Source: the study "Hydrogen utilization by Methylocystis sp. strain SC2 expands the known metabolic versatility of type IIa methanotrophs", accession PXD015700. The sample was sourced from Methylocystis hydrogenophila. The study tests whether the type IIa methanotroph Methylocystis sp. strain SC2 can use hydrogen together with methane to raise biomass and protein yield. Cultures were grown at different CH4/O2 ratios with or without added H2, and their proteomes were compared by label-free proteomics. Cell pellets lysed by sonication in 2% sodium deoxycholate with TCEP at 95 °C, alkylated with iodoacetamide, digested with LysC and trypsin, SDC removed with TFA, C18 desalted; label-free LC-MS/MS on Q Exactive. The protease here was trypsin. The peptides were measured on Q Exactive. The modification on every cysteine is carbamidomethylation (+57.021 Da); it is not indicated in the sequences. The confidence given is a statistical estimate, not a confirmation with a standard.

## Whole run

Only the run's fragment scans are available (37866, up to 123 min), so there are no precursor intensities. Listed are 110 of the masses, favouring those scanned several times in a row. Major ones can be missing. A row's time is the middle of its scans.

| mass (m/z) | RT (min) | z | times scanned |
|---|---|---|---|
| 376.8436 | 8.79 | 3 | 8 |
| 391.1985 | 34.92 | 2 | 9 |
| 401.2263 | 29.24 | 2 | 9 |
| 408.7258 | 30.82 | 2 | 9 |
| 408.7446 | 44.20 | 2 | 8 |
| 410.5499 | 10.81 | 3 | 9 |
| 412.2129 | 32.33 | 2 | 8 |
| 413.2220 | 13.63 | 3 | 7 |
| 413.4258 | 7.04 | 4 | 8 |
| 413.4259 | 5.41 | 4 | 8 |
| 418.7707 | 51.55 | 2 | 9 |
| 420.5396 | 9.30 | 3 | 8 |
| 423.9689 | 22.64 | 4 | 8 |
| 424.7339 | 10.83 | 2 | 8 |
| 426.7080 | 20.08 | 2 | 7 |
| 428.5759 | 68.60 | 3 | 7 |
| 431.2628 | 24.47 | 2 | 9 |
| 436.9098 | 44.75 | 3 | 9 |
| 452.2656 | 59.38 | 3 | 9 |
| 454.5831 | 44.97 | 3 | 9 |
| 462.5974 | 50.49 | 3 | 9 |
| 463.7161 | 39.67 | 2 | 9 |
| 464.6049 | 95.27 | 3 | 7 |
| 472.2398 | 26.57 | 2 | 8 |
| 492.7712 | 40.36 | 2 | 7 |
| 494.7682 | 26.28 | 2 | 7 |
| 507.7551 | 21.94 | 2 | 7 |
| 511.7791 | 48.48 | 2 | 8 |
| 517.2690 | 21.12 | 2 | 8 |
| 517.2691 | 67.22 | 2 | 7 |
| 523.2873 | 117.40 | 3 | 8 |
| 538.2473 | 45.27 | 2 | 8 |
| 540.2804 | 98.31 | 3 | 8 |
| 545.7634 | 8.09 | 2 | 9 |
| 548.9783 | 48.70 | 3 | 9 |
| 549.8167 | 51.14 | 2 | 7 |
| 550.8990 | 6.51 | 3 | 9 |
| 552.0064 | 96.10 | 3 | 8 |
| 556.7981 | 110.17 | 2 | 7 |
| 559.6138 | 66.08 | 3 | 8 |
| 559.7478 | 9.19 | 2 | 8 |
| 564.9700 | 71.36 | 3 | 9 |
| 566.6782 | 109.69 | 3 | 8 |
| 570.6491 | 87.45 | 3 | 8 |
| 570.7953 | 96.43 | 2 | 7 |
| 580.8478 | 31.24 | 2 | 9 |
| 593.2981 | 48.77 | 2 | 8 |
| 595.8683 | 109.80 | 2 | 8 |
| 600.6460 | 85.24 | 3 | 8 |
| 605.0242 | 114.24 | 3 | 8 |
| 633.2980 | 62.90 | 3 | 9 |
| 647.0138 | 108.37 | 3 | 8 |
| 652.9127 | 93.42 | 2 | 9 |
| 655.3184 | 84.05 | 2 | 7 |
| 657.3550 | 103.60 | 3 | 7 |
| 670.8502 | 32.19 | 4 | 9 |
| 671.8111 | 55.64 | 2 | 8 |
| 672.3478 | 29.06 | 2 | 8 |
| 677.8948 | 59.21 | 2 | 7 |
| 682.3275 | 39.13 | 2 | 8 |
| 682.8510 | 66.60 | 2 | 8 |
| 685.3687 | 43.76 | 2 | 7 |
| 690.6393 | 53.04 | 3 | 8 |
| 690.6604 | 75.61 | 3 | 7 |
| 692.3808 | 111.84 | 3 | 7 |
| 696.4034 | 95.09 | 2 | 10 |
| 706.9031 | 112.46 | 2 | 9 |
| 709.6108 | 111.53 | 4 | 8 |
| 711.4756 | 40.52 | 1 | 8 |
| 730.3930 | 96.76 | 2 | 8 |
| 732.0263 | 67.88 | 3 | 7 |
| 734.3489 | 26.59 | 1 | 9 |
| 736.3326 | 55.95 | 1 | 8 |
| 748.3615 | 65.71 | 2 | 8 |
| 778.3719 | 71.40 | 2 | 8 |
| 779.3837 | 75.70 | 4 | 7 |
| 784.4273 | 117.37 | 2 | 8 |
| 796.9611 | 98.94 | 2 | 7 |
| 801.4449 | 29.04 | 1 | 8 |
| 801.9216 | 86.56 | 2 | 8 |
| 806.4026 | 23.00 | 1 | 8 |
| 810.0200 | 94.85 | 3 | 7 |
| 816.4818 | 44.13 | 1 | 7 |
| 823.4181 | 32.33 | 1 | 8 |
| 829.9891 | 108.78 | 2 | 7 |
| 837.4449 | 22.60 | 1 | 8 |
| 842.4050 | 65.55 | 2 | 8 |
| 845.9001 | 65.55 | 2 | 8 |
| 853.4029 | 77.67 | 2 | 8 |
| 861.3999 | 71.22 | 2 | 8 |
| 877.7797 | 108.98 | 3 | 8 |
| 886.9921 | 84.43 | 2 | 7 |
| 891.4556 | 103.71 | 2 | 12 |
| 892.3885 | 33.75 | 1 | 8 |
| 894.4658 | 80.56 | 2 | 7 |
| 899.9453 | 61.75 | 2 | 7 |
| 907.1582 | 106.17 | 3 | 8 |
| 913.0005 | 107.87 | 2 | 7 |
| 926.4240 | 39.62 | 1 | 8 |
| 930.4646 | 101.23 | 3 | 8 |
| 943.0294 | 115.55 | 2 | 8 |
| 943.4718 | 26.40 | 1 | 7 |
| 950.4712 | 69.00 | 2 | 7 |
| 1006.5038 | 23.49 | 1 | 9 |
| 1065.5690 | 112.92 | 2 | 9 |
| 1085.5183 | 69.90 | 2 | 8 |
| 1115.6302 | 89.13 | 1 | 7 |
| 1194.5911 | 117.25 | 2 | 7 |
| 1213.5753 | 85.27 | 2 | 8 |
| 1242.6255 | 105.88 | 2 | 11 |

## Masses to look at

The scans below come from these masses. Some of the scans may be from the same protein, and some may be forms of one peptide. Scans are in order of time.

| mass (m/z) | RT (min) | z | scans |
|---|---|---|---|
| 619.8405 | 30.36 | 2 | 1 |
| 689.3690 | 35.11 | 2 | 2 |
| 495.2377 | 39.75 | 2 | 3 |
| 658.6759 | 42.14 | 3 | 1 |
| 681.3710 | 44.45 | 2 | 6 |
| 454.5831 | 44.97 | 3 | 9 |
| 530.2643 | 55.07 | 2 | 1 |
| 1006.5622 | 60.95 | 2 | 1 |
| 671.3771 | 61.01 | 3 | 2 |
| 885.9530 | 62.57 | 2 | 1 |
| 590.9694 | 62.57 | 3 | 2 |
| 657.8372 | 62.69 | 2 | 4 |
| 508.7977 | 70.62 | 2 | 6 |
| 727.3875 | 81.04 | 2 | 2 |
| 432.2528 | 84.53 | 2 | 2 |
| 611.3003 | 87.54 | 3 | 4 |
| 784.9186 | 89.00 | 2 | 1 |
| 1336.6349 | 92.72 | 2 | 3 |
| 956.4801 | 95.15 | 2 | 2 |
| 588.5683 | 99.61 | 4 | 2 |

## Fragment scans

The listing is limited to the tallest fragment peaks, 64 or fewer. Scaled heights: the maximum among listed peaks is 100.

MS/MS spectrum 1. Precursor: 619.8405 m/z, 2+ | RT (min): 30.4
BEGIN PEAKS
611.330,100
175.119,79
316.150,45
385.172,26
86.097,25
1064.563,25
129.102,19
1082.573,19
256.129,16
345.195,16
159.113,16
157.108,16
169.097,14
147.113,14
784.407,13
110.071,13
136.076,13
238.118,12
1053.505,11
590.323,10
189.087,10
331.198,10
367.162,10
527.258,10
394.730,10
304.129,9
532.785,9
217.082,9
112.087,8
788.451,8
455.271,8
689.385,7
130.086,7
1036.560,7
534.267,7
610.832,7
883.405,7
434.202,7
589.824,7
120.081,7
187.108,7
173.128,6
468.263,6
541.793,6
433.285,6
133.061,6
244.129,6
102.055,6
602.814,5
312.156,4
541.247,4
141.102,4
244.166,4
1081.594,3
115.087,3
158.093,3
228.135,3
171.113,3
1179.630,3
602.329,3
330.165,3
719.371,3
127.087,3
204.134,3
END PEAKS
Fragment annotation: 175.119 -> y_1+, 784.407 -> y_6+, 1082.573 -> y_9+, 541.793 -> y_9++, 455.271 -> b_4+, 689.385 -> b_6+, 345.195 -> b_6++, 788.451 -> b_7+, 394.730 -> b_7++, 468.263 -> b_8++, 1064.563 -> b_9+, 532.785 -> b_9++, 157.108 -> y_1-H2O+, 158.093 -> y_1-NH3+, 434.202 -> y_3-NH3+, 610.832 -> parent-H2O++, 611.330 -> parent-NH3++, 171.113 -> GL internal, 86.097 -> immonium L/I, 102.055 -> immonium E, 110.071 -> immonium H, 112.087 -> immonium R-NH3, 120.081 -> immonium F
Ranking:
1) RGLQPHVFER: 0.95

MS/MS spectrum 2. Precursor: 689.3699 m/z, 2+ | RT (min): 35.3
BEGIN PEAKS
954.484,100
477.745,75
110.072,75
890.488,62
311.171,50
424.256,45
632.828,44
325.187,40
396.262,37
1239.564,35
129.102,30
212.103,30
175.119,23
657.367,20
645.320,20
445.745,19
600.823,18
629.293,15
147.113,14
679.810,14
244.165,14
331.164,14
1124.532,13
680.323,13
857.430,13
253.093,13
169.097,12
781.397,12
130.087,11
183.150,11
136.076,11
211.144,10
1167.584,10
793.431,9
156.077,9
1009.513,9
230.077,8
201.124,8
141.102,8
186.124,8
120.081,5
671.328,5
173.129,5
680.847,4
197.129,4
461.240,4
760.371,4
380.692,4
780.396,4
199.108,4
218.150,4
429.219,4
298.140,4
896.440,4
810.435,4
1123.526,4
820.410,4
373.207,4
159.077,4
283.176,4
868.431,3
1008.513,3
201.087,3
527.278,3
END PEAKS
Fragment annotation: 175.119 -> y_1+, 760.371 -> y_6+, 380.692 -> y_6++, 857.430 -> y_7+, 429.219 -> y_7++, 954.484 -> y_8+, 477.745 -> y_8++, 527.278 -> y_9++, 1167.584 -> y_10+, 632.828 -> y_11++, 211.144 -> b_2+, 325.187 -> b_3+, 424.256 -> b_4+, 793.431 -> y_7-CH4SO+, 890.488 -> y_8-CH4SO+, 445.745 -> y_8-CH4SO++, 600.823 -> y_11-CH4SO++, 183.150 -> a_2+, 396.262 -> a_4+, 657.367 -> parent-CH4SO++, 173.129 -> TV-CO internal, 197.129 -> VP internal, 201.124 -> TV internal, 212.103 -> PN internal, 311.171 -> PNV internal, 110.072 -> immonium H
Ranking:
1) IPNVPPHTVTM(ox)R: 0.99

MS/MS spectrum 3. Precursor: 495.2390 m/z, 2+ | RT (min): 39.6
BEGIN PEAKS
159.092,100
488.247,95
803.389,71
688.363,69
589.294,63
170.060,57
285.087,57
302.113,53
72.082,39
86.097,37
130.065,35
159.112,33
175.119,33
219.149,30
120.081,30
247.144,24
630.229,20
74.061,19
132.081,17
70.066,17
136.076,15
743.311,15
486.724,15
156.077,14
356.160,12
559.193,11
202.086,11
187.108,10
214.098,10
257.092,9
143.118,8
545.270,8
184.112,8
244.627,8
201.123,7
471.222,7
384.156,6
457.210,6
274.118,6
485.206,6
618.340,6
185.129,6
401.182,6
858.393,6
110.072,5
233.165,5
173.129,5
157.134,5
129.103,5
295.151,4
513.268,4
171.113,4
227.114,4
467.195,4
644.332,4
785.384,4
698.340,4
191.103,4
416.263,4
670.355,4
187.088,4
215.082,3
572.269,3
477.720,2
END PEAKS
Fragment annotation: 175.119 -> y_1+, 488.247 -> y_4+, 244.627 -> y_4++, 589.294 -> y_5+, 295.151 -> y_5++, 688.363 -> y_6+, 803.389 -> y_7+, 302.113 -> b_2+, 401.182 -> b_3+, 471.222 -> y_4-NH3+, 572.269 -> y_5-NH3+, 670.355 -> y_6-H2O+, 785.384 -> y_7-H2O+, 274.118 -> a_2+, 486.724 -> parent-NH3++, 173.129 -> VT-CO internal, 201.123 -> VT internal, 70.066 -> immonium P, 72.082 -> immonium V, 74.061 -> immonium T, 159.092 -> immonium W
Ranking:
1) WDVTPTDR: 0.99

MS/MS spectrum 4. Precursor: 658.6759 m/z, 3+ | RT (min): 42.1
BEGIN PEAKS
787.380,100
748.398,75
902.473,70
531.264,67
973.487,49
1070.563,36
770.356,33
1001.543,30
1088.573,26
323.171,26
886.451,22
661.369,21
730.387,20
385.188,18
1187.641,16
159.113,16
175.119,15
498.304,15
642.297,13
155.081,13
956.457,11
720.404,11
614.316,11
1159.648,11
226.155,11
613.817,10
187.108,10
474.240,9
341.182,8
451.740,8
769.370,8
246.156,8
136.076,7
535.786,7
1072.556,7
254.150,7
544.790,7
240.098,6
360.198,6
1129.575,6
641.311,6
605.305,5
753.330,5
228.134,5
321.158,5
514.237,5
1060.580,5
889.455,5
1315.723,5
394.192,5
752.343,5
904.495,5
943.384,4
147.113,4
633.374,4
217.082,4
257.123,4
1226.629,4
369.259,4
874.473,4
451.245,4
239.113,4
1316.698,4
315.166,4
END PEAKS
Fragment annotation: 175.119 -> y_1+, 246.156 -> y_2+, 360.198 -> y_3+, 474.240 -> y_4+, 531.264 -> y_5+, 787.380 -> y_7+, 394.192 -> y_7++, 886.451 -> y_8+, 973.487 -> y_9+, 1072.556 -> y_10+, 1129.575 -> y_11+, 1226.629 -> y_12+, 613.817 -> y_12++, 369.259 -> b_3+, 498.304 -> b_4+, 661.369 -> b_5+, 748.398 -> b_6+, 902.473 -> b_8+, 451.740 -> b_8++, 1001.543 -> b_9+, 1088.573 -> b_10+, 544.790 -> b_10++, 1187.641 -> b_11+, 514.237 -> y_5-NH3+, 642.297 -> y_6-NH3+, 770.356 -> y_7-NH3+, 956.457 -> y_9-NH3+, 605.305 -> y_12-NH3++, 730.387 -> b_6-H2O+, 1070.563 -> b_10-H2O+, 535.786 -> b_10-H2O++, 633.374 -> a_5+, 720.404 -> a_6+, 874.473 -> a_8+, 1060.580 -> a_10+, 1159.648 -> a_11+, 155.081 -> PG internal, 159.113 -> VS-CO internal, 187.108 -> VS internal, 228.134 -> VQ internal, 254.150 -> PGV internal, 257.123 -> QQ internal, 315.166 -> SVQ internal, 341.182 -> SPGV internal, 136.076 -> immonium Y, 614.316 -> y_12++ M+1
Ranking:
1) RVLEYSPGVSVQQGNNAR: 0.99

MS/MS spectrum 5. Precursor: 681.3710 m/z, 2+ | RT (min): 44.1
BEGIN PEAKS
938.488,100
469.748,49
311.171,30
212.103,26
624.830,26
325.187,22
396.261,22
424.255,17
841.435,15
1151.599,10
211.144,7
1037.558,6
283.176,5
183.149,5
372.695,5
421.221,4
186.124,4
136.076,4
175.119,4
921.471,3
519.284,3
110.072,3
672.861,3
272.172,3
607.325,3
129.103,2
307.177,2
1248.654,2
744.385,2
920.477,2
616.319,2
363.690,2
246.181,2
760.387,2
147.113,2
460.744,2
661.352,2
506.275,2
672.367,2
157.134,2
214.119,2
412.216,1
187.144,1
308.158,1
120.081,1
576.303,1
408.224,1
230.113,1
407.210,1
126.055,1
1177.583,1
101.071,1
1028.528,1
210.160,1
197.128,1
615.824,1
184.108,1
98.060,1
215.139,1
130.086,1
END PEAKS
Relative to scan 2, this peptide measures about 16.00 Da lighter. Recurring here: scan 2's b_2+, b_3+, b_4+ and y_1+. Shifted by that mass, divided by the ion's charge: scan 2's y_6+ to 744.385, y_6++ to 372.695, y_7+ to 841.435, y_7++ to 421.221, y_8+ to 938.488.
Fragment annotation: 175.119 -> y_1+, 407.210 -> y_3+, 506.275 -> y_4+, 607.325 -> y_5+, 744.385 -> y_6+, 372.695 -> y_6++, 841.435 -> y_7+, 421.221 -> y_7++, 938.488 -> y_8+, 469.748 -> y_8++, 1037.558 -> y_9+, 519.284 -> y_9++, 1151.599 -> y_10+, 576.303 -> y_10++, 1248.654 -> y_11+, 624.830 -> y_11++, 211.144 -> b_2+, 325.187 -> b_3+, 424.255 -> b_4+, 363.690 -> y_6-H2O++, 412.216 -> y_7-H2O++, 920.477 -> y_8-H2O+, 460.744 -> y_8-H2O++, 615.824 -> y_11-H2O++, 616.319 -> y_11-NH3++, 307.177 -> b_3-H2O+, 308.158 -> b_3-NH3+, 183.149 -> a_2+, 396.261 -> a_4+, 672.367 -> parent-H2O++, 672.861 -> parent-NH3++, 184.108 -> PN-CO internal, 186.124 -> NV-CO internal, 197.128 -> VP internal, 212.103 -> PN internal, 214.119 -> NV internal, 311.171 -> PNV internal, 408.224 -> PNVP internal, 110.072 -> immonium H
Ranking:
1) IPNVPPHTVTMR: 0.99

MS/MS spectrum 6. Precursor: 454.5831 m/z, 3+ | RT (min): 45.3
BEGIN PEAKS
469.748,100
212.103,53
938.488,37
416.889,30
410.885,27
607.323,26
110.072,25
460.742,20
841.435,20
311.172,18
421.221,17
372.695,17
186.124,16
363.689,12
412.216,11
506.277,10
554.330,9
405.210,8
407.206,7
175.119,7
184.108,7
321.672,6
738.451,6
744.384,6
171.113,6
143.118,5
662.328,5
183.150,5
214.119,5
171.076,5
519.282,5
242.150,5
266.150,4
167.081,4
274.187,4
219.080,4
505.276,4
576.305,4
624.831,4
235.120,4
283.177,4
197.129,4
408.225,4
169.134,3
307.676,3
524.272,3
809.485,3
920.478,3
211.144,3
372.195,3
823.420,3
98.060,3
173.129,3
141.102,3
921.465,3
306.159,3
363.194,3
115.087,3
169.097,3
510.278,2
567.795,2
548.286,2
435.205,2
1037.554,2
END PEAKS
The same neutral mass as scan 5, in a different charge state. The peaks in common include scan 5's y_7+, y_7++, y_8+, y_8++, y_9+, y_9++, y_10++ and y_11++.
Fragment annotation: 175.119 -> y_1+, 306.159 -> y_2+, 407.206 -> y_3+, 506.277 -> y_4+, 607.323 -> y_5+, 744.384 -> y_6+, 372.695 -> y_6++, 841.435 -> y_7+, 421.221 -> y_7++, 938.488 -> y_8+, 469.748 -> y_8++, 1037.554 -> y_9+, 519.282 -> y_9++, 576.305 -> y_10++, 624.831 -> y_11++, 416.889 -> y_11+++, 211.144 -> b_2+, 363.689 -> y_6-H2O++, 823.420 -> y_7-H2O+, 412.216 -> y_7-H2O++, 920.478 -> y_8-H2O+, 921.465 -> y_8-NH3+, 460.742 -> y_8-H2O++, 510.278 -> y_9-H2O++, 567.795 -> y_10-NH3++, 183.150 -> a_2+, 169.134 -> VP-CO internal, 184.108 -> PN-CO internal, 186.124 -> NV-CO internal, 197.129 -> VP internal, 212.103 -> PN internal, 214.119 -> NV internal, 235.120 -> PH internal, 311.172 -> PNV internal, 408.225 -> PNVP internal, 505.276 -> PNVPP internal, 110.072 -> immonium H
Ranking:
1) IPNVPPHTVTMR: 0.99

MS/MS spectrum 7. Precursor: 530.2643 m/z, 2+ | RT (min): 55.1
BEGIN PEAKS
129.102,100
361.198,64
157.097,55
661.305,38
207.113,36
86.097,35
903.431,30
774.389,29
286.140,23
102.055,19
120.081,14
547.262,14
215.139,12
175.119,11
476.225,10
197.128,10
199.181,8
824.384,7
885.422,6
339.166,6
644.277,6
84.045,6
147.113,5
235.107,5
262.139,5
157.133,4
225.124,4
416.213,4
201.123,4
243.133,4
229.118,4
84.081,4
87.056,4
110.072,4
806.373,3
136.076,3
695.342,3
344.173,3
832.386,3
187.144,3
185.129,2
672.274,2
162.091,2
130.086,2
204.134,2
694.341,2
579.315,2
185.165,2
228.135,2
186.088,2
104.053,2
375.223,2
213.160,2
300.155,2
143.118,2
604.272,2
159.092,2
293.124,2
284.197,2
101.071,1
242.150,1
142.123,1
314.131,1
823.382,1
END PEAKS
Fragment annotation: 175.119 -> y_1+, 361.198 -> y_2+, 476.225 -> y_3+, 547.262 -> y_4+, 661.305 -> y_5+, 774.389 -> y_6+, 903.431 -> y_7+, 157.097 -> b_2+, 286.140 -> b_3+, 344.173 -> y_2-NH3+, 644.277 -> y_5-NH3+, 129.102 -> a_2+, 186.088 -> NA internal, 201.123 -> VE-CO internal, 215.139 -> EL-CO internal, 225.124 -> EL-H2O internal, 228.135 -> LN internal, 229.118 -> VE internal, 243.133 -> EL internal, 84.045 -> immonium E-H2O, 86.097 -> immonium L/I, 87.056 -> immonium N, 102.055 -> immonium E, 159.092 -> immonium W
Ranking:
1) GVELNADWR: 0.99

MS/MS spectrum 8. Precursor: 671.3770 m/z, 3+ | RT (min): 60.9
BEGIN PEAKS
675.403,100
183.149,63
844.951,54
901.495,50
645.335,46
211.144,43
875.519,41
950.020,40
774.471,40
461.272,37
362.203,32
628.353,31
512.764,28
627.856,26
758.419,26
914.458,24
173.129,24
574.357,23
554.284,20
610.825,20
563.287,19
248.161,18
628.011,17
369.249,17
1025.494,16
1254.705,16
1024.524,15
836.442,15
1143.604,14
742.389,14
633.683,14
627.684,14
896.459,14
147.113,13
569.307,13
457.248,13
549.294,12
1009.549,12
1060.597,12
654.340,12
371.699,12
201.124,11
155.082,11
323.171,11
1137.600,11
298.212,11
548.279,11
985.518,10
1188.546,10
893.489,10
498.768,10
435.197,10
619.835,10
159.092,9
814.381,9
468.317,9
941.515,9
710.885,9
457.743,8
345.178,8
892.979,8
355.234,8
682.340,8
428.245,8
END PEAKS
Fragment annotation: 147.113 -> y_1+, 248.161 -> y_2+, 362.203 -> y_3+, 461.272 -> y_4+, 574.357 -> y_5+, 675.403 -> y_6+, 774.471 -> y_7+, 875.519 -> y_8+, 1060.597 -> y_10+, 1254.705 -> y_12+, 627.856 -> y_12++, 844.951 -> y_15++, 901.495 -> y_16++, 950.020 -> y_17++, 633.683 -> y_17+++, 211.144 -> b_2+, 758.419 -> b_6+, 1009.549 -> b_9+, 1137.600 -> b_10+, 569.307 -> b_10++, 619.835 -> b_11++, 345.178 -> y_3-NH3+, 836.442 -> y_15-NH3++, 892.979 -> y_16-NH3++, 941.515 -> y_17-NH3++, 610.825 -> b_11-H2O++, 710.885 -> b_13-H2O++, 183.149 -> a_2+, 155.082 -> PG internal, 173.129 -> TV-CO internal, 201.124 -> TV internal, 435.197 -> YRD internal, 548.279 -> IYRD internal, 645.335 -> PIYRD internal, 742.389 -> PIYRDP internal, 628.353 -> y_12++ M+1
Ranking:
1) LPIYRDPPGQTVTIVNTK: 0.99

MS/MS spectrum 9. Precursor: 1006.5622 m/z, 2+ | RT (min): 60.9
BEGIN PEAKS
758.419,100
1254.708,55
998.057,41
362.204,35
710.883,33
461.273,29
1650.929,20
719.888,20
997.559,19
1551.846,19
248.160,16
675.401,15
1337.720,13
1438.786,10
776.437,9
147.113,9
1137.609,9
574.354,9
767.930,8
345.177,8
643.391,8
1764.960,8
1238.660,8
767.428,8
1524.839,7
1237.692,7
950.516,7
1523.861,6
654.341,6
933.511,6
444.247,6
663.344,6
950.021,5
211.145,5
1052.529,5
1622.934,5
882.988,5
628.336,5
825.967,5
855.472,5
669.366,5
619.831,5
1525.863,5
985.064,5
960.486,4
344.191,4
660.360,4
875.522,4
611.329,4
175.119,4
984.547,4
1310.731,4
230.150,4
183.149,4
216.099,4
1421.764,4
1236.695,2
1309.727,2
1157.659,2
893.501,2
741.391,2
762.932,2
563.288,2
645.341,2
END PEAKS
Same neutral mass as scan 8, in a different charge state and at about the same time. Shared peaks include scan 8's y_2+, y_3+, y_4+, y_5+, y_6+, y_8+, y_12+ and y_17++.
Fragment annotation: 147.113 -> y_1+, 248.160 -> y_2+, 362.204 -> y_3+, 461.273 -> y_4+, 574.354 -> y_5+, 675.401 -> y_6+, 875.522 -> y_8+, 1157.659 -> y_11+, 1254.708 -> y_12+, 950.021 -> y_17++, 211.145 -> b_2+, 643.391 -> b_5+, 758.419 -> b_6+, 855.472 -> b_7+, 1137.609 -> b_10+, 1238.660 -> b_11+, 619.831 -> b_11++, 1337.720 -> b_12+, 669.366 -> b_12++, 1438.786 -> b_13+, 719.888 -> b_13++, 1551.846 -> b_14+, 776.437 -> b_14++, 1650.929 -> b_15+, 825.967 -> b_15++, 1764.960 -> b_16+, 882.988 -> b_16++, 933.511 -> b_17++, 230.150 -> y_2-H2O+, 344.191 -> y_3-H2O+, 345.177 -> y_3-NH3+, 444.247 -> y_4-NH3+, 1236.695 -> y_12-H2O+, 1237.692 -> y_12-NH3+, 741.391 -> b_6-NH3+, 660.360 -> b_12-H2O++, 710.883 -> b_13-H2O++, 767.428 -> b_14-H2O++, 183.149 -> a_2+, 1309.727 -> a_12+, 1523.861 -> a_14+, 1622.934 -> a_15+, 997.559 -> parent-H2O++, 998.057 -> parent-NH3++, 216.099 -> NT internal, 645.341 -> PIYRD internal, 767.930 -> b_14-H2O++ M+1, 950.516 -> y_17++ M+1
Ranking:
1) LPIYRDPPGQTVTIVNTK: 0.99

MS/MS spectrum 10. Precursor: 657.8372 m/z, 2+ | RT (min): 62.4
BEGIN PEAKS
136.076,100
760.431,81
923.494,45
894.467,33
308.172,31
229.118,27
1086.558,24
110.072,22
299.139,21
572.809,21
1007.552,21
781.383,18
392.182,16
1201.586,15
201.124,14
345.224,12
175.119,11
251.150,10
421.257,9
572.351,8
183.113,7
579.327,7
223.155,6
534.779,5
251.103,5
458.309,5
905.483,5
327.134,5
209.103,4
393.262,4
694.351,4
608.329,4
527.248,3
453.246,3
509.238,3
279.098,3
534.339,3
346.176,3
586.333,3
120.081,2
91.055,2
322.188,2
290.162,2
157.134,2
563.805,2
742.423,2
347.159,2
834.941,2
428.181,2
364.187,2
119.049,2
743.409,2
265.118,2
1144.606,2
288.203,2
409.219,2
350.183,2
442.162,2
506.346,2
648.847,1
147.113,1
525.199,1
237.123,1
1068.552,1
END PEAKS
Fragment annotation: 175.119 -> y_1+, 288.203 -> y_2+, 345.224 -> y_3+, 458.309 -> y_4+, 572.351 -> y_5+, 760.431 -> y_7+, 923.494 -> y_8+, 1086.558 -> y_9+, 1201.586 -> y_10+, 229.118 -> b_2+, 392.182 -> b_3+, 742.423 -> y_7-H2O+, 743.409 -> y_7-NH3+, 905.483 -> y_8-H2O+, 453.246 -> y_8-H2O++, 1068.552 -> y_9-H2O+, 534.779 -> y_9-H2O++, 201.124 -> a_2+, 364.187 -> a_3+, 237.123 -> YT-CO internal, 251.103 -> DY-CO internal, 265.118 -> YT internal, 279.098 -> DY internal, 299.139 -> YY-CO internal, 327.134 -> YY internal, 428.181 -> YYT internal, 442.162 -> DYY internal, 136.076 -> immonium Y
Ranking:
1) LDYYTSNIGLR: 0.99
Likely interfering peptide: VAHLLSDAVFSR (2+), giving 308.172 -> b_3+, 409.219 -> y_3+, 421.257 -> b_4+, 534.339 -> b_5+, 579.327 -> y_5+, 694.351 -> y_6+, 781.383 -> y_7+, 894.467 -> y_8+, 1007.552 -> y_9+, 1144.606 -> y_10+

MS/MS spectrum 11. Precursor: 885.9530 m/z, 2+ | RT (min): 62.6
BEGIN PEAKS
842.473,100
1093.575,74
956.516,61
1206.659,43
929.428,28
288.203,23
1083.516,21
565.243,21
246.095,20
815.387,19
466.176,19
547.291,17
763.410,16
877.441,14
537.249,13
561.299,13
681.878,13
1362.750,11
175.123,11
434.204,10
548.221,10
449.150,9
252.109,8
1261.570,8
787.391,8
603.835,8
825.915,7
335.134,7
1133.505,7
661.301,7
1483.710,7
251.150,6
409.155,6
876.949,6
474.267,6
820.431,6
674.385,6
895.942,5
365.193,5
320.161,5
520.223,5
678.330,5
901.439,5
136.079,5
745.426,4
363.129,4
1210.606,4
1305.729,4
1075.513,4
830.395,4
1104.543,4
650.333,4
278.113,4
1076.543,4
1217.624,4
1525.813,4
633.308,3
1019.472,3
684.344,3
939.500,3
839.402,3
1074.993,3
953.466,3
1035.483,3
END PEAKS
Fragment annotation: 288.203 -> y_2+, 474.267 -> y_4+, 561.299 -> y_5+, 674.385 -> y_6+, 745.426 -> y_7+, 842.473 -> y_8+, 956.516 -> y_9+, 1093.575 -> y_10+, 547.291 -> y_10++, 1206.659 -> y_11+, 603.835 -> y_11++, 1305.729 -> y_12+, 1362.750 -> y_13+, 681.878 -> y_13++, 1525.813 -> y_14+, 763.410 -> y_14++, 820.431 -> y_15++, 409.155 -> b_3+, 466.176 -> b_4+, 565.243 -> b_5+, 678.330 -> b_6+, 815.387 -> b_7+, 929.428 -> b_8+, 1210.606 -> b_11+, 1483.710 -> b_14+, 1076.543 -> y_10-NH3+, 449.150 -> b_4-NH3+, 548.221 -> b_5-NH3+, 661.301 -> b_6-NH3+, 537.249 -> a_5+, 650.333 -> a_6+, 787.391 -> a_7+, 901.439 -> a_8+, 876.949 -> parent-H2O++, 877.441 -> parent-NH3++, 251.150 -> IH internal, 252.109 -> HN internal, 278.113 -> NY internal, 320.161 -> YGV internal, 335.134 -> NYG internal, 365.193 -> IHN internal, 434.204 -> NYGV internal
Ranking:
1) MNYGVIHNPALSGEIR: 0.99

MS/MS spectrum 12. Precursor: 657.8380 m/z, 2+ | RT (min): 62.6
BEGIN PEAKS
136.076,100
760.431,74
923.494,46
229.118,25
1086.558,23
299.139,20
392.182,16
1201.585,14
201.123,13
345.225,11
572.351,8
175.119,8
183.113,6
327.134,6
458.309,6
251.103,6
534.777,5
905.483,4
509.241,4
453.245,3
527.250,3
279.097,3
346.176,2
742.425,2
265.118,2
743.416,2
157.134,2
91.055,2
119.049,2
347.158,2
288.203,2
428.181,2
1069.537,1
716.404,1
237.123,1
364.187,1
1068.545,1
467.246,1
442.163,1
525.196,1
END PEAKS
Same precursor as scan 10 and at about the same time. The peaks in common include that scan's y_2+, y_3+, y_4+, y_5+, y_7+, y_8+, y_9+ and y_10+.
Fragment annotation: 175.119 -> y_1+, 288.203 -> y_2+, 345.225 -> y_3+, 458.309 -> y_4+, 572.351 -> y_5+, 760.431 -> y_7+, 923.494 -> y_8+, 1086.558 -> y_9+, 1201.585 -> y_10+, 229.118 -> b_2+, 392.182 -> b_3+, 742.425 -> y_7-H2O+, 905.483 -> y_8-H2O+, 453.245 -> y_8-H2O++, 1068.545 -> y_9-H2O+, 1069.537 -> y_9-NH3+, 534.777 -> y_9-H2O++, 201.123 -> a_2+, 364.187 -> a_3+, 237.123 -> YT-CO internal, 251.103 -> DY-CO internal, 265.118 -> YT internal, 279.097 -> DY internal, 299.139 -> YY-CO internal, 327.134 -> YY internal, 428.181 -> YYT internal, 442.163 -> DYY internal, 136.076 -> immonium Y
Ranking:
1) LDYYTSNIGLR: 0.99

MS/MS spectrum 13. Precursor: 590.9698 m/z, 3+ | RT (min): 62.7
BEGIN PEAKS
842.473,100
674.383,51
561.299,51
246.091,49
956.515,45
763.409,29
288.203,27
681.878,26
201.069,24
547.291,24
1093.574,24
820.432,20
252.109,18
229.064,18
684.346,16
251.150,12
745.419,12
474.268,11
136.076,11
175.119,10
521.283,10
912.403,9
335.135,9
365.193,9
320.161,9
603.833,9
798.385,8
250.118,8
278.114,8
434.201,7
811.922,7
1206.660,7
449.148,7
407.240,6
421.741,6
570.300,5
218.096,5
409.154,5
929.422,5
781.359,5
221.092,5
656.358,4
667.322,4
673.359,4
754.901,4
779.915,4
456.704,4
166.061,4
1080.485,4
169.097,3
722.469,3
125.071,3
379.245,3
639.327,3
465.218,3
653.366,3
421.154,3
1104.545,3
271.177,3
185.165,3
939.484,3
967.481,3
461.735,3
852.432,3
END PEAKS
The same neutral mass as scan 11, at another charge and at about the same time. Recurring here: scan 11's y_9+, y_10+, y_10++, y_11+, y_11++, y_13++, y_14++ and y_15++.
Fragment annotation: 175.119 -> y_1+, 288.203 -> y_2+, 474.268 -> y_4+, 561.299 -> y_5+, 674.383 -> y_6+, 745.419 -> y_7+, 842.473 -> y_8+, 421.741 -> y_8++, 956.515 -> y_9+, 1093.574 -> y_10+, 547.291 -> y_10++, 1206.660 -> y_11+, 603.833 -> y_11++, 653.366 -> y_12++, 681.878 -> y_13++, 763.409 -> y_14++, 820.432 -> y_15++, 246.091 -> b_2+, 409.154 -> b_3+, 929.422 -> b_8+, 465.218 -> b_8++, 271.177 -> y_2-NH3+, 939.484 -> y_9-NH3+, 673.359 -> y_13-NH3++, 754.901 -> y_14-NH3++, 811.922 -> y_15-NH3++, 229.064 -> b_2-NH3+, 449.148 -> b_4-NH3+, 912.403 -> b_8-NH3+, 456.704 -> b_8-NH3++, 1080.485 -> b_10-NH3+, 218.096 -> a_2+, 169.097 -> PA internal, 221.092 -> YG internal, 250.118 -> NY-CO internal, 251.150 -> IH internal, 252.109 -> HN internal, 278.114 -> NY internal, 320.161 -> YGV internal, 335.135 -> NYG internal, 365.193 -> IHN internal, 407.240 -> GVIH internal, 434.201 -> NYGV internal, 136.076 -> immonium Y
Ranking:
1) MNYGVIHNPALSGEIR: 0.99

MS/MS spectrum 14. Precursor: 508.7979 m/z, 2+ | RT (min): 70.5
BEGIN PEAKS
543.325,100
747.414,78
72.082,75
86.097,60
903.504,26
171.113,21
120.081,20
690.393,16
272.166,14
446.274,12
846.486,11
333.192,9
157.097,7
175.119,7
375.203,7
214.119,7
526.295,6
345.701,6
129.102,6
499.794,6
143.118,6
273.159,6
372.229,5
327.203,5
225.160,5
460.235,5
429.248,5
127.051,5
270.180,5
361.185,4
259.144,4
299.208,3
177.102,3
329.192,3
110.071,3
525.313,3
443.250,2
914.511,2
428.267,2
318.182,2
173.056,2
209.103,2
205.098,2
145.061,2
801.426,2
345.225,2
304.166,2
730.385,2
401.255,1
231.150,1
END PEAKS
Fragment annotation: 175.119 -> y_1+, 345.225 -> y_3+, 446.274 -> y_4+, 543.325 -> y_5+, 272.166 -> y_5++, 690.393 -> y_6+, 345.701 -> y_6++, 747.414 -> y_7+, 846.486 -> y_8+, 903.504 -> y_9+, 171.113 -> b_2+, 270.180 -> b_3+, 327.203 -> b_4+, 429.248 -> y_4-NH3+, 525.313 -> y_5-H2O+, 526.295 -> y_5-NH3+, 730.385 -> y_7-NH3+, 443.250 -> y_9-H2O++, 143.118 -> a_2+, 299.208 -> a_4+, 499.794 -> parent-H2O++, 129.102 -> GV-CO internal, 157.097 -> GV internal, 177.102 -> GF-CO internal, 205.098 -> GF internal, 214.119 -> GVG internal, 304.166 -> VGF internal, 361.185 -> GVGF internal, 72.082 -> immonium V, 86.097 -> immonium L/I, 120.081 -> immonium F
Ranking:
1) LGVGFPTGIR: 0.99

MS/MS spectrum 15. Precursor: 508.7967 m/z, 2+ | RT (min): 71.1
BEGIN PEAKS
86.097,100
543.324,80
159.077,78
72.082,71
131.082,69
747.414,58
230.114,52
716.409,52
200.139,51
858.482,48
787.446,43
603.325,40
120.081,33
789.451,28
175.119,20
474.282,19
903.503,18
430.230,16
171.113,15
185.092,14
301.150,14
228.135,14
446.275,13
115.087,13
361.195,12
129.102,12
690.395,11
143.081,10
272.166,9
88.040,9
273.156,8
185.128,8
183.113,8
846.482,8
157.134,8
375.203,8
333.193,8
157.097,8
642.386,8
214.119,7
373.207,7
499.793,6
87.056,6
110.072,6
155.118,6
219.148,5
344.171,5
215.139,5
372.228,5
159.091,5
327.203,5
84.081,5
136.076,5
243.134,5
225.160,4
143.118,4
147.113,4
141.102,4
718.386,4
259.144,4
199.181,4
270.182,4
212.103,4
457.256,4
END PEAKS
Same precursor as scan 14. Shared peaks include that scan's y_1+, y_4+, y_5+, y_5++, y_6+, y_7+, y_8+ and y_9+.
Fragment annotation: 175.119 -> y_1+, 446.275 -> y_4+, 543.324 -> y_5+, 272.166 -> y_5++, 690.395 -> y_6+, 747.414 -> y_7+, 846.482 -> y_8+, 903.503 -> y_9+, 171.113 -> b_2+, 270.182 -> b_3+, 327.203 -> b_4+, 143.118 -> a_2+, 499.793 -> parent-H2O++, 214.119 -> GVG internal, 72.082 -> immonium V, 86.097 -> immonium L/I, 120.081 -> immonium F
Ranking:
1) LGVGFPTGIR: 0.99
Likely interfering peptide: SAAALELWR (2+), giving 159.077 -> b_2+, 230.114 -> b_3+, 301.150 -> b_4+, 361.195 -> y_2+, 474.282 -> y_3+, 603.325 -> y_4+, 716.409 -> y_5+, 787.446 -> y_6+, 858.482 -> y_7+

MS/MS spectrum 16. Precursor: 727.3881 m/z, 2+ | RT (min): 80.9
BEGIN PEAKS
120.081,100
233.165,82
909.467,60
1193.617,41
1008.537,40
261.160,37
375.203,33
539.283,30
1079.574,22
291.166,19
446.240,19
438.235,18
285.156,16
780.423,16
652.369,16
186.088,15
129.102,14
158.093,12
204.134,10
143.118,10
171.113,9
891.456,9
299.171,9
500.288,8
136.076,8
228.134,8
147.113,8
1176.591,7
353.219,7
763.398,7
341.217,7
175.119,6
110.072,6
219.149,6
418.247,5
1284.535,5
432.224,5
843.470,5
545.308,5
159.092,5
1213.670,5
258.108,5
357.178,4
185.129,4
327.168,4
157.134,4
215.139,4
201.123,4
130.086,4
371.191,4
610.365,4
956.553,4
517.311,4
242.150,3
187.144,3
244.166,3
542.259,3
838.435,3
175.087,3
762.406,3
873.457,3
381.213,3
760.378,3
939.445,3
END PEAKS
Fragment annotation: 147.113 -> y_1+, 204.134 -> y_2+, 291.166 -> y_3+, 438.235 -> y_4+, 539.283 -> y_5+, 652.369 -> y_6+, 780.423 -> y_7+, 909.467 -> y_8+, 1008.537 -> y_9+, 1079.574 -> y_10+, 1193.617 -> y_11+, 261.160 -> b_2+, 375.203 -> b_3+, 446.240 -> b_4+, 545.308 -> b_5+, 129.102 -> y_1-H2O+, 130.086 -> y_1-NH3+, 763.398 -> y_7-NH3+, 891.456 -> y_8-H2O+, 1176.591 -> y_11-NH3+, 233.165 -> a_2+, 418.247 -> a_4+, 517.311 -> a_5+, 143.118 -> AV-CO internal, 158.093 -> NA-CO internal, 171.113 -> AV internal, 186.088 -> NA internal, 187.144 -> IT-CO internal, 215.139 -> IT internal, 228.134 -> LN internal, 242.150 -> QI internal, 258.108 -> EQ internal, 285.156 -> NAV internal, 299.171 -> LNA internal, 357.178 -> VEQ internal, 371.191 -> EQI internal, 120.081 -> immonium F
Ranking:
1) FLNAVEQITFSGK: 0.99

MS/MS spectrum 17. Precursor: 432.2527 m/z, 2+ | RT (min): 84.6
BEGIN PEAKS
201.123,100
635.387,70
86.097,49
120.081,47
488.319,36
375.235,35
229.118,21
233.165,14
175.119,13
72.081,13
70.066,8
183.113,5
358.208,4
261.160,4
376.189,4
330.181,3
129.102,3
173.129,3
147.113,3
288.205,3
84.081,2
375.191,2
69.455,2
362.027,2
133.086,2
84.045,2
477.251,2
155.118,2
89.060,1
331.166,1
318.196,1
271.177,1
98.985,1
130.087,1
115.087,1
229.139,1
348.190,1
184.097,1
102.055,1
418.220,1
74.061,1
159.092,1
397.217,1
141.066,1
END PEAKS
Fragment annotation: 175.119 -> y_1+, 288.205 -> y_2+, 375.235 -> y_3+, 488.319 -> y_4+, 635.387 -> y_5+, 318.196 -> y_5++, 229.118 -> b_2+, 376.189 -> b_3+, 271.177 -> y_2-NH3+, 358.208 -> y_3-NH3+, 201.123 -> a_2+, 348.190 -> a_3+, 233.165 -> LF-CO internal, 261.160 -> LF internal, 86.097 -> immonium L/I, 120.081 -> immonium F
Ranking:
1) DLFISIR: 0.95

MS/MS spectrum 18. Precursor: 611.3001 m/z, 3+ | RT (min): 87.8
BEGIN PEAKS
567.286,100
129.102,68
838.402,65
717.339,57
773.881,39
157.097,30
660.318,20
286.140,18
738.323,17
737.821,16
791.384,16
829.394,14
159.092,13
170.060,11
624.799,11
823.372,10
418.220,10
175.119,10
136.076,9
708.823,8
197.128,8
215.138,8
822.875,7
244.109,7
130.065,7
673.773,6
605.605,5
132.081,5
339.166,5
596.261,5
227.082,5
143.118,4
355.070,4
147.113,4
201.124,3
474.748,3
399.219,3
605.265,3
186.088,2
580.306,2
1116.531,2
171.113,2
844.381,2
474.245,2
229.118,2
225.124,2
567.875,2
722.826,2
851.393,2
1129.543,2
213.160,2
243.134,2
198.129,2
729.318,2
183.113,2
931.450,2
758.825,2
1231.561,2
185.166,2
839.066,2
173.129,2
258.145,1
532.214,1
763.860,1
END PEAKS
Fragment annotation: none made
Ranking: no confident match

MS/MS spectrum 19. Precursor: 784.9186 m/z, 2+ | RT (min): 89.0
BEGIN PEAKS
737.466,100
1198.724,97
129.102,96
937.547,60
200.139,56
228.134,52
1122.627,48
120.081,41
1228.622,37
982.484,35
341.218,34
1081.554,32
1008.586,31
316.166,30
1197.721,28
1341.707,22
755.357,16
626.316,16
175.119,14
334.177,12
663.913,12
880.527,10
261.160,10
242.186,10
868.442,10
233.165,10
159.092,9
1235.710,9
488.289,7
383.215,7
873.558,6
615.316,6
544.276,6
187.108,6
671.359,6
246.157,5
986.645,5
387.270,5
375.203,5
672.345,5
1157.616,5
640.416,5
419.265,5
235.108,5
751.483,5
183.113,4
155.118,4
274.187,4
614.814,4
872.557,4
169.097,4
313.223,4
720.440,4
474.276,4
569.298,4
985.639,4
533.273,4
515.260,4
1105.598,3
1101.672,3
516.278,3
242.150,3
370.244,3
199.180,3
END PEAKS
Fragment annotation: 175.119 -> y_1+, 246.157 -> y_2+, 383.215 -> y_3+, 569.298 -> y_4+, 626.316 -> y_5+, 755.357 -> y_6+, 868.442 -> y_7+, 982.484 -> y_8+, 1081.554 -> y_9+, 1228.622 -> y_10+, 614.814 -> y_10++, 1341.707 -> y_11+, 671.359 -> y_11++, 228.134 -> b_2+, 341.218 -> b_3+, 488.289 -> b_4+, 200.139 -> a_2+, 313.223 -> a_3+, 120.081 -> immonium F, 159.092 -> immonium W, 615.316 -> y_10++ M+1
Ranking:
1) NILFVNLEGWHAR: 0.99
Likely interfering peptide: AGLKPDITVIVATIR (2+), giving 242.150 -> b_3+, 370.244 -> b_4+, 872.557 -> y_8+, 985.639 -> y_9+, 1197.721 -> y_11+

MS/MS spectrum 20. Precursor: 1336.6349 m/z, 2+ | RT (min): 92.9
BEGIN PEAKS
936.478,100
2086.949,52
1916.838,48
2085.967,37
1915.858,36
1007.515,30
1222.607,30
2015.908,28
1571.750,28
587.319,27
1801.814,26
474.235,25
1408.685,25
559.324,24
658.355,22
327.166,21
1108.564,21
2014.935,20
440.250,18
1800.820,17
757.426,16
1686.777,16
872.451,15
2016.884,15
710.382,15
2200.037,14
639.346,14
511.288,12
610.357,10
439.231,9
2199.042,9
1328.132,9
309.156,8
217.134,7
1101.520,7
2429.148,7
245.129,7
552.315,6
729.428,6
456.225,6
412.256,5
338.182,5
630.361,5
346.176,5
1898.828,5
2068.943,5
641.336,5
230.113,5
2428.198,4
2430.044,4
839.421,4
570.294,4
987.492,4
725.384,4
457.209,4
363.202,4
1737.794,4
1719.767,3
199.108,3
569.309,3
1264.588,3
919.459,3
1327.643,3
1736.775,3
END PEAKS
Fragment annotation: none made
Ranking: unknown

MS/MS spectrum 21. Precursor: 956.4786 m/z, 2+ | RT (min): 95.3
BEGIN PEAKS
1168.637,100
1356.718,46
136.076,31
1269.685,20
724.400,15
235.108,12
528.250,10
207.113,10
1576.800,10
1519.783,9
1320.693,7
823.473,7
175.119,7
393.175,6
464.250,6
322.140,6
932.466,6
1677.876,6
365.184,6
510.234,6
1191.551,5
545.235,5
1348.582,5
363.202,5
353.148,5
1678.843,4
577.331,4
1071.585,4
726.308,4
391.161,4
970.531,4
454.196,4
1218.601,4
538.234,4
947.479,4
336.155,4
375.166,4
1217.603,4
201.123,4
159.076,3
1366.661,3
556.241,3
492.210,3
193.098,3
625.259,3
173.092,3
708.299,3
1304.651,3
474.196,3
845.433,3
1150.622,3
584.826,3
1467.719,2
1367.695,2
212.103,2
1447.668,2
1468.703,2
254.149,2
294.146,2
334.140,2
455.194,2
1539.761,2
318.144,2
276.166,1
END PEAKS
Fragment annotation: 175.119 -> y_1+, 276.166 -> y_2+, 363.202 -> y_3+, 464.250 -> y_4+, 577.331 -> y_5+, 724.400 -> y_6+, 823.473 -> y_7+, 970.531 -> y_8+, 1071.585 -> y_9+, 1168.637 -> y_10+, 584.826 -> y_10++, 1269.685 -> y_11+, 1356.718 -> y_12+, 1519.783 -> y_13+, 1576.800 -> y_14+, 235.108 -> b_2+, 336.155 -> b_3+, 393.175 -> b_4+, 556.241 -> b_5+, 1150.622 -> y_10-H2O+, 318.144 -> b_3-H2O+, 375.166 -> b_4-H2O+, 538.234 -> b_5-H2O+, 625.259 -> b_6-H2O+, 726.308 -> b_7-H2O+, 207.113 -> a_2+, 365.184 -> a_4+, 947.479 -> parent-H2O++, 159.076 -> TG internal, 173.092 -> AT internal, 322.140 -> TGY internal, 136.076 -> immonium Y
Ranking:
1) YATGYSTPTFVFLTSTR: 0.99

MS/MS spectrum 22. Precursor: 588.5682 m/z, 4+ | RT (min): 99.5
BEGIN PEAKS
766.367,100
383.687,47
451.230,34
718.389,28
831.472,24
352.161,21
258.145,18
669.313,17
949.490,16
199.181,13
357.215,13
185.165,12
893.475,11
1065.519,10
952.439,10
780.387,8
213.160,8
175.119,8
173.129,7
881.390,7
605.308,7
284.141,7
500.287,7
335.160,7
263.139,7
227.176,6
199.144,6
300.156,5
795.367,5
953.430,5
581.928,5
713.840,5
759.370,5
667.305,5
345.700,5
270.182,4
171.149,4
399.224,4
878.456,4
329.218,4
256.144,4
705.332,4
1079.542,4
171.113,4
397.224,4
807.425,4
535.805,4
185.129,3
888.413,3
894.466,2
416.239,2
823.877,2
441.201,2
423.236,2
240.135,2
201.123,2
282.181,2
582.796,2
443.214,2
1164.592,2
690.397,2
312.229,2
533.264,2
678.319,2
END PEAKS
Fragment annotation: 175.119 -> y_1+, 443.214 -> y_3+, 669.313 -> y_5+, 335.160 -> y_5++, 766.367 -> y_6+, 383.687 -> y_6++, 881.390 -> y_7+, 441.201 -> y_7++, 952.439 -> y_8+, 352.161 -> b_3+, 240.135 -> VSA-H2O internal, 258.145 -> VSA internal, 270.182 -> AVV internal, 357.215 -> VSAV internal
Ranking:
1) DVHIPGILVSAVVVADPPEMHR: 0.80
2) DVHIPGIVLSAVVVADPPEMHR: 0.05
These differ by one swap of neighbours.

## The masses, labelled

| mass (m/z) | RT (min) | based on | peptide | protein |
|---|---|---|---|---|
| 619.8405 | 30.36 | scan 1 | RGLQPHVFER | Acyl CoA:acetate/3-ketoacid CoA transferase (A0ABX6EHZ8) |
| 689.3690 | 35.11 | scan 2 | IPNVPPHTVTM(ox)R | TonB-dependent receptor (A0ABX6EMH0) |
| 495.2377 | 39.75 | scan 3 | WDVTPTDR | a variant or close relative of TonB-dependent receptor (A0ABX6EMH0) |
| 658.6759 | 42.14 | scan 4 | RVLEYSPGVSVQQGNNAR | TonB-dependent receptor (A0ABX6EMH0) |
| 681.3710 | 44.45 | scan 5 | IPNVPPHTVTMR | TonB-dependent receptor (A0ABX6EMH0) |
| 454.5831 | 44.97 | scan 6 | IPNVPPHTVTMR | TonB-dependent receptor (A0ABX6EMH0) |
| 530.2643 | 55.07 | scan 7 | GVELNADWR | TonB-dependent receptor (A0ABX6EMH0) |
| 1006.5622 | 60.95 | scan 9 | LPIYRDPPGQTVTIVNTK | TonB-dependent receptor (A0ABX6EMH0) |
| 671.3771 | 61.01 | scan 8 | LPIYRDPPGQTVTIVNTK | TonB-dependent receptor (A0ABX6EMH0) |
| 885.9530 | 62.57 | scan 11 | MNYGVIHNPALSGEIR | Acyl CoA:acetate/3-ketoacid CoA transferase (A0ABX6EHZ8) |
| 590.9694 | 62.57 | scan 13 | MNYGVIHNPALSGEIR | Acyl CoA:acetate/3-ketoacid CoA transferase (A0ABX6EHZ8) |
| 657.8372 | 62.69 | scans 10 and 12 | LDYYTSNIGLR | a variant or close relative of TonB-dependent receptor (A0ABX6EMH0) |
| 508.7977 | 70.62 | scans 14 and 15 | LGVGFPTGIR | TonB-dependent receptor (A0ABX6EMH0) |
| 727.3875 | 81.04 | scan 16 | FLNAVEQITFSGK | Acyl CoA:acetate/3-ketoacid CoA transferase (A0ABX6EHZ8) |
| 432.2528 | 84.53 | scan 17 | DLFISIR | TonB-dependent receptor (A0ABX6EMH0) |
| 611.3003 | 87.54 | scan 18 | no label | - |
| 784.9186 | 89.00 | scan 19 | NILFVNLEGWHAR | Acyl CoA:acetate/3-ketoacid CoA transferase (A0ABX6EHZ8) |
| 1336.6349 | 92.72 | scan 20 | no label | - |
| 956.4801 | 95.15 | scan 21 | YATGYSTPTFVFLTSTR | TonB-dependent receptor (A0ABX6EMH0) |
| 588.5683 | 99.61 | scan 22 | DVHIPGILVSAVVVADPPEMHR (uncertain) | Acyl CoA:acetate/3-ketoacid CoA transferase (A0ABX6EHZ8), if the peptide is right |

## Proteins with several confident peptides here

- Scans 1, 11, 13, 16 and 19: 4 peptides of Acyl CoA:acetate/3-ketoacid CoA transferase (F7D13_09825, A0ABX6EHZ8, Methylocystis rosea). These scans cover residues 251-266, 435-447, 535-547 and 624-633 of its 653 residues. Scan 22 may belong here too.
- Scans 2, 3, 4, 5, 6, 7, 8, 9, 10, 12, 14, 15, 17 and 21: 9 peptides of TonB-dependent receptor (F7D13_10790, A0ABX6EMH0, Methylocystis rosea) or of its close relatives.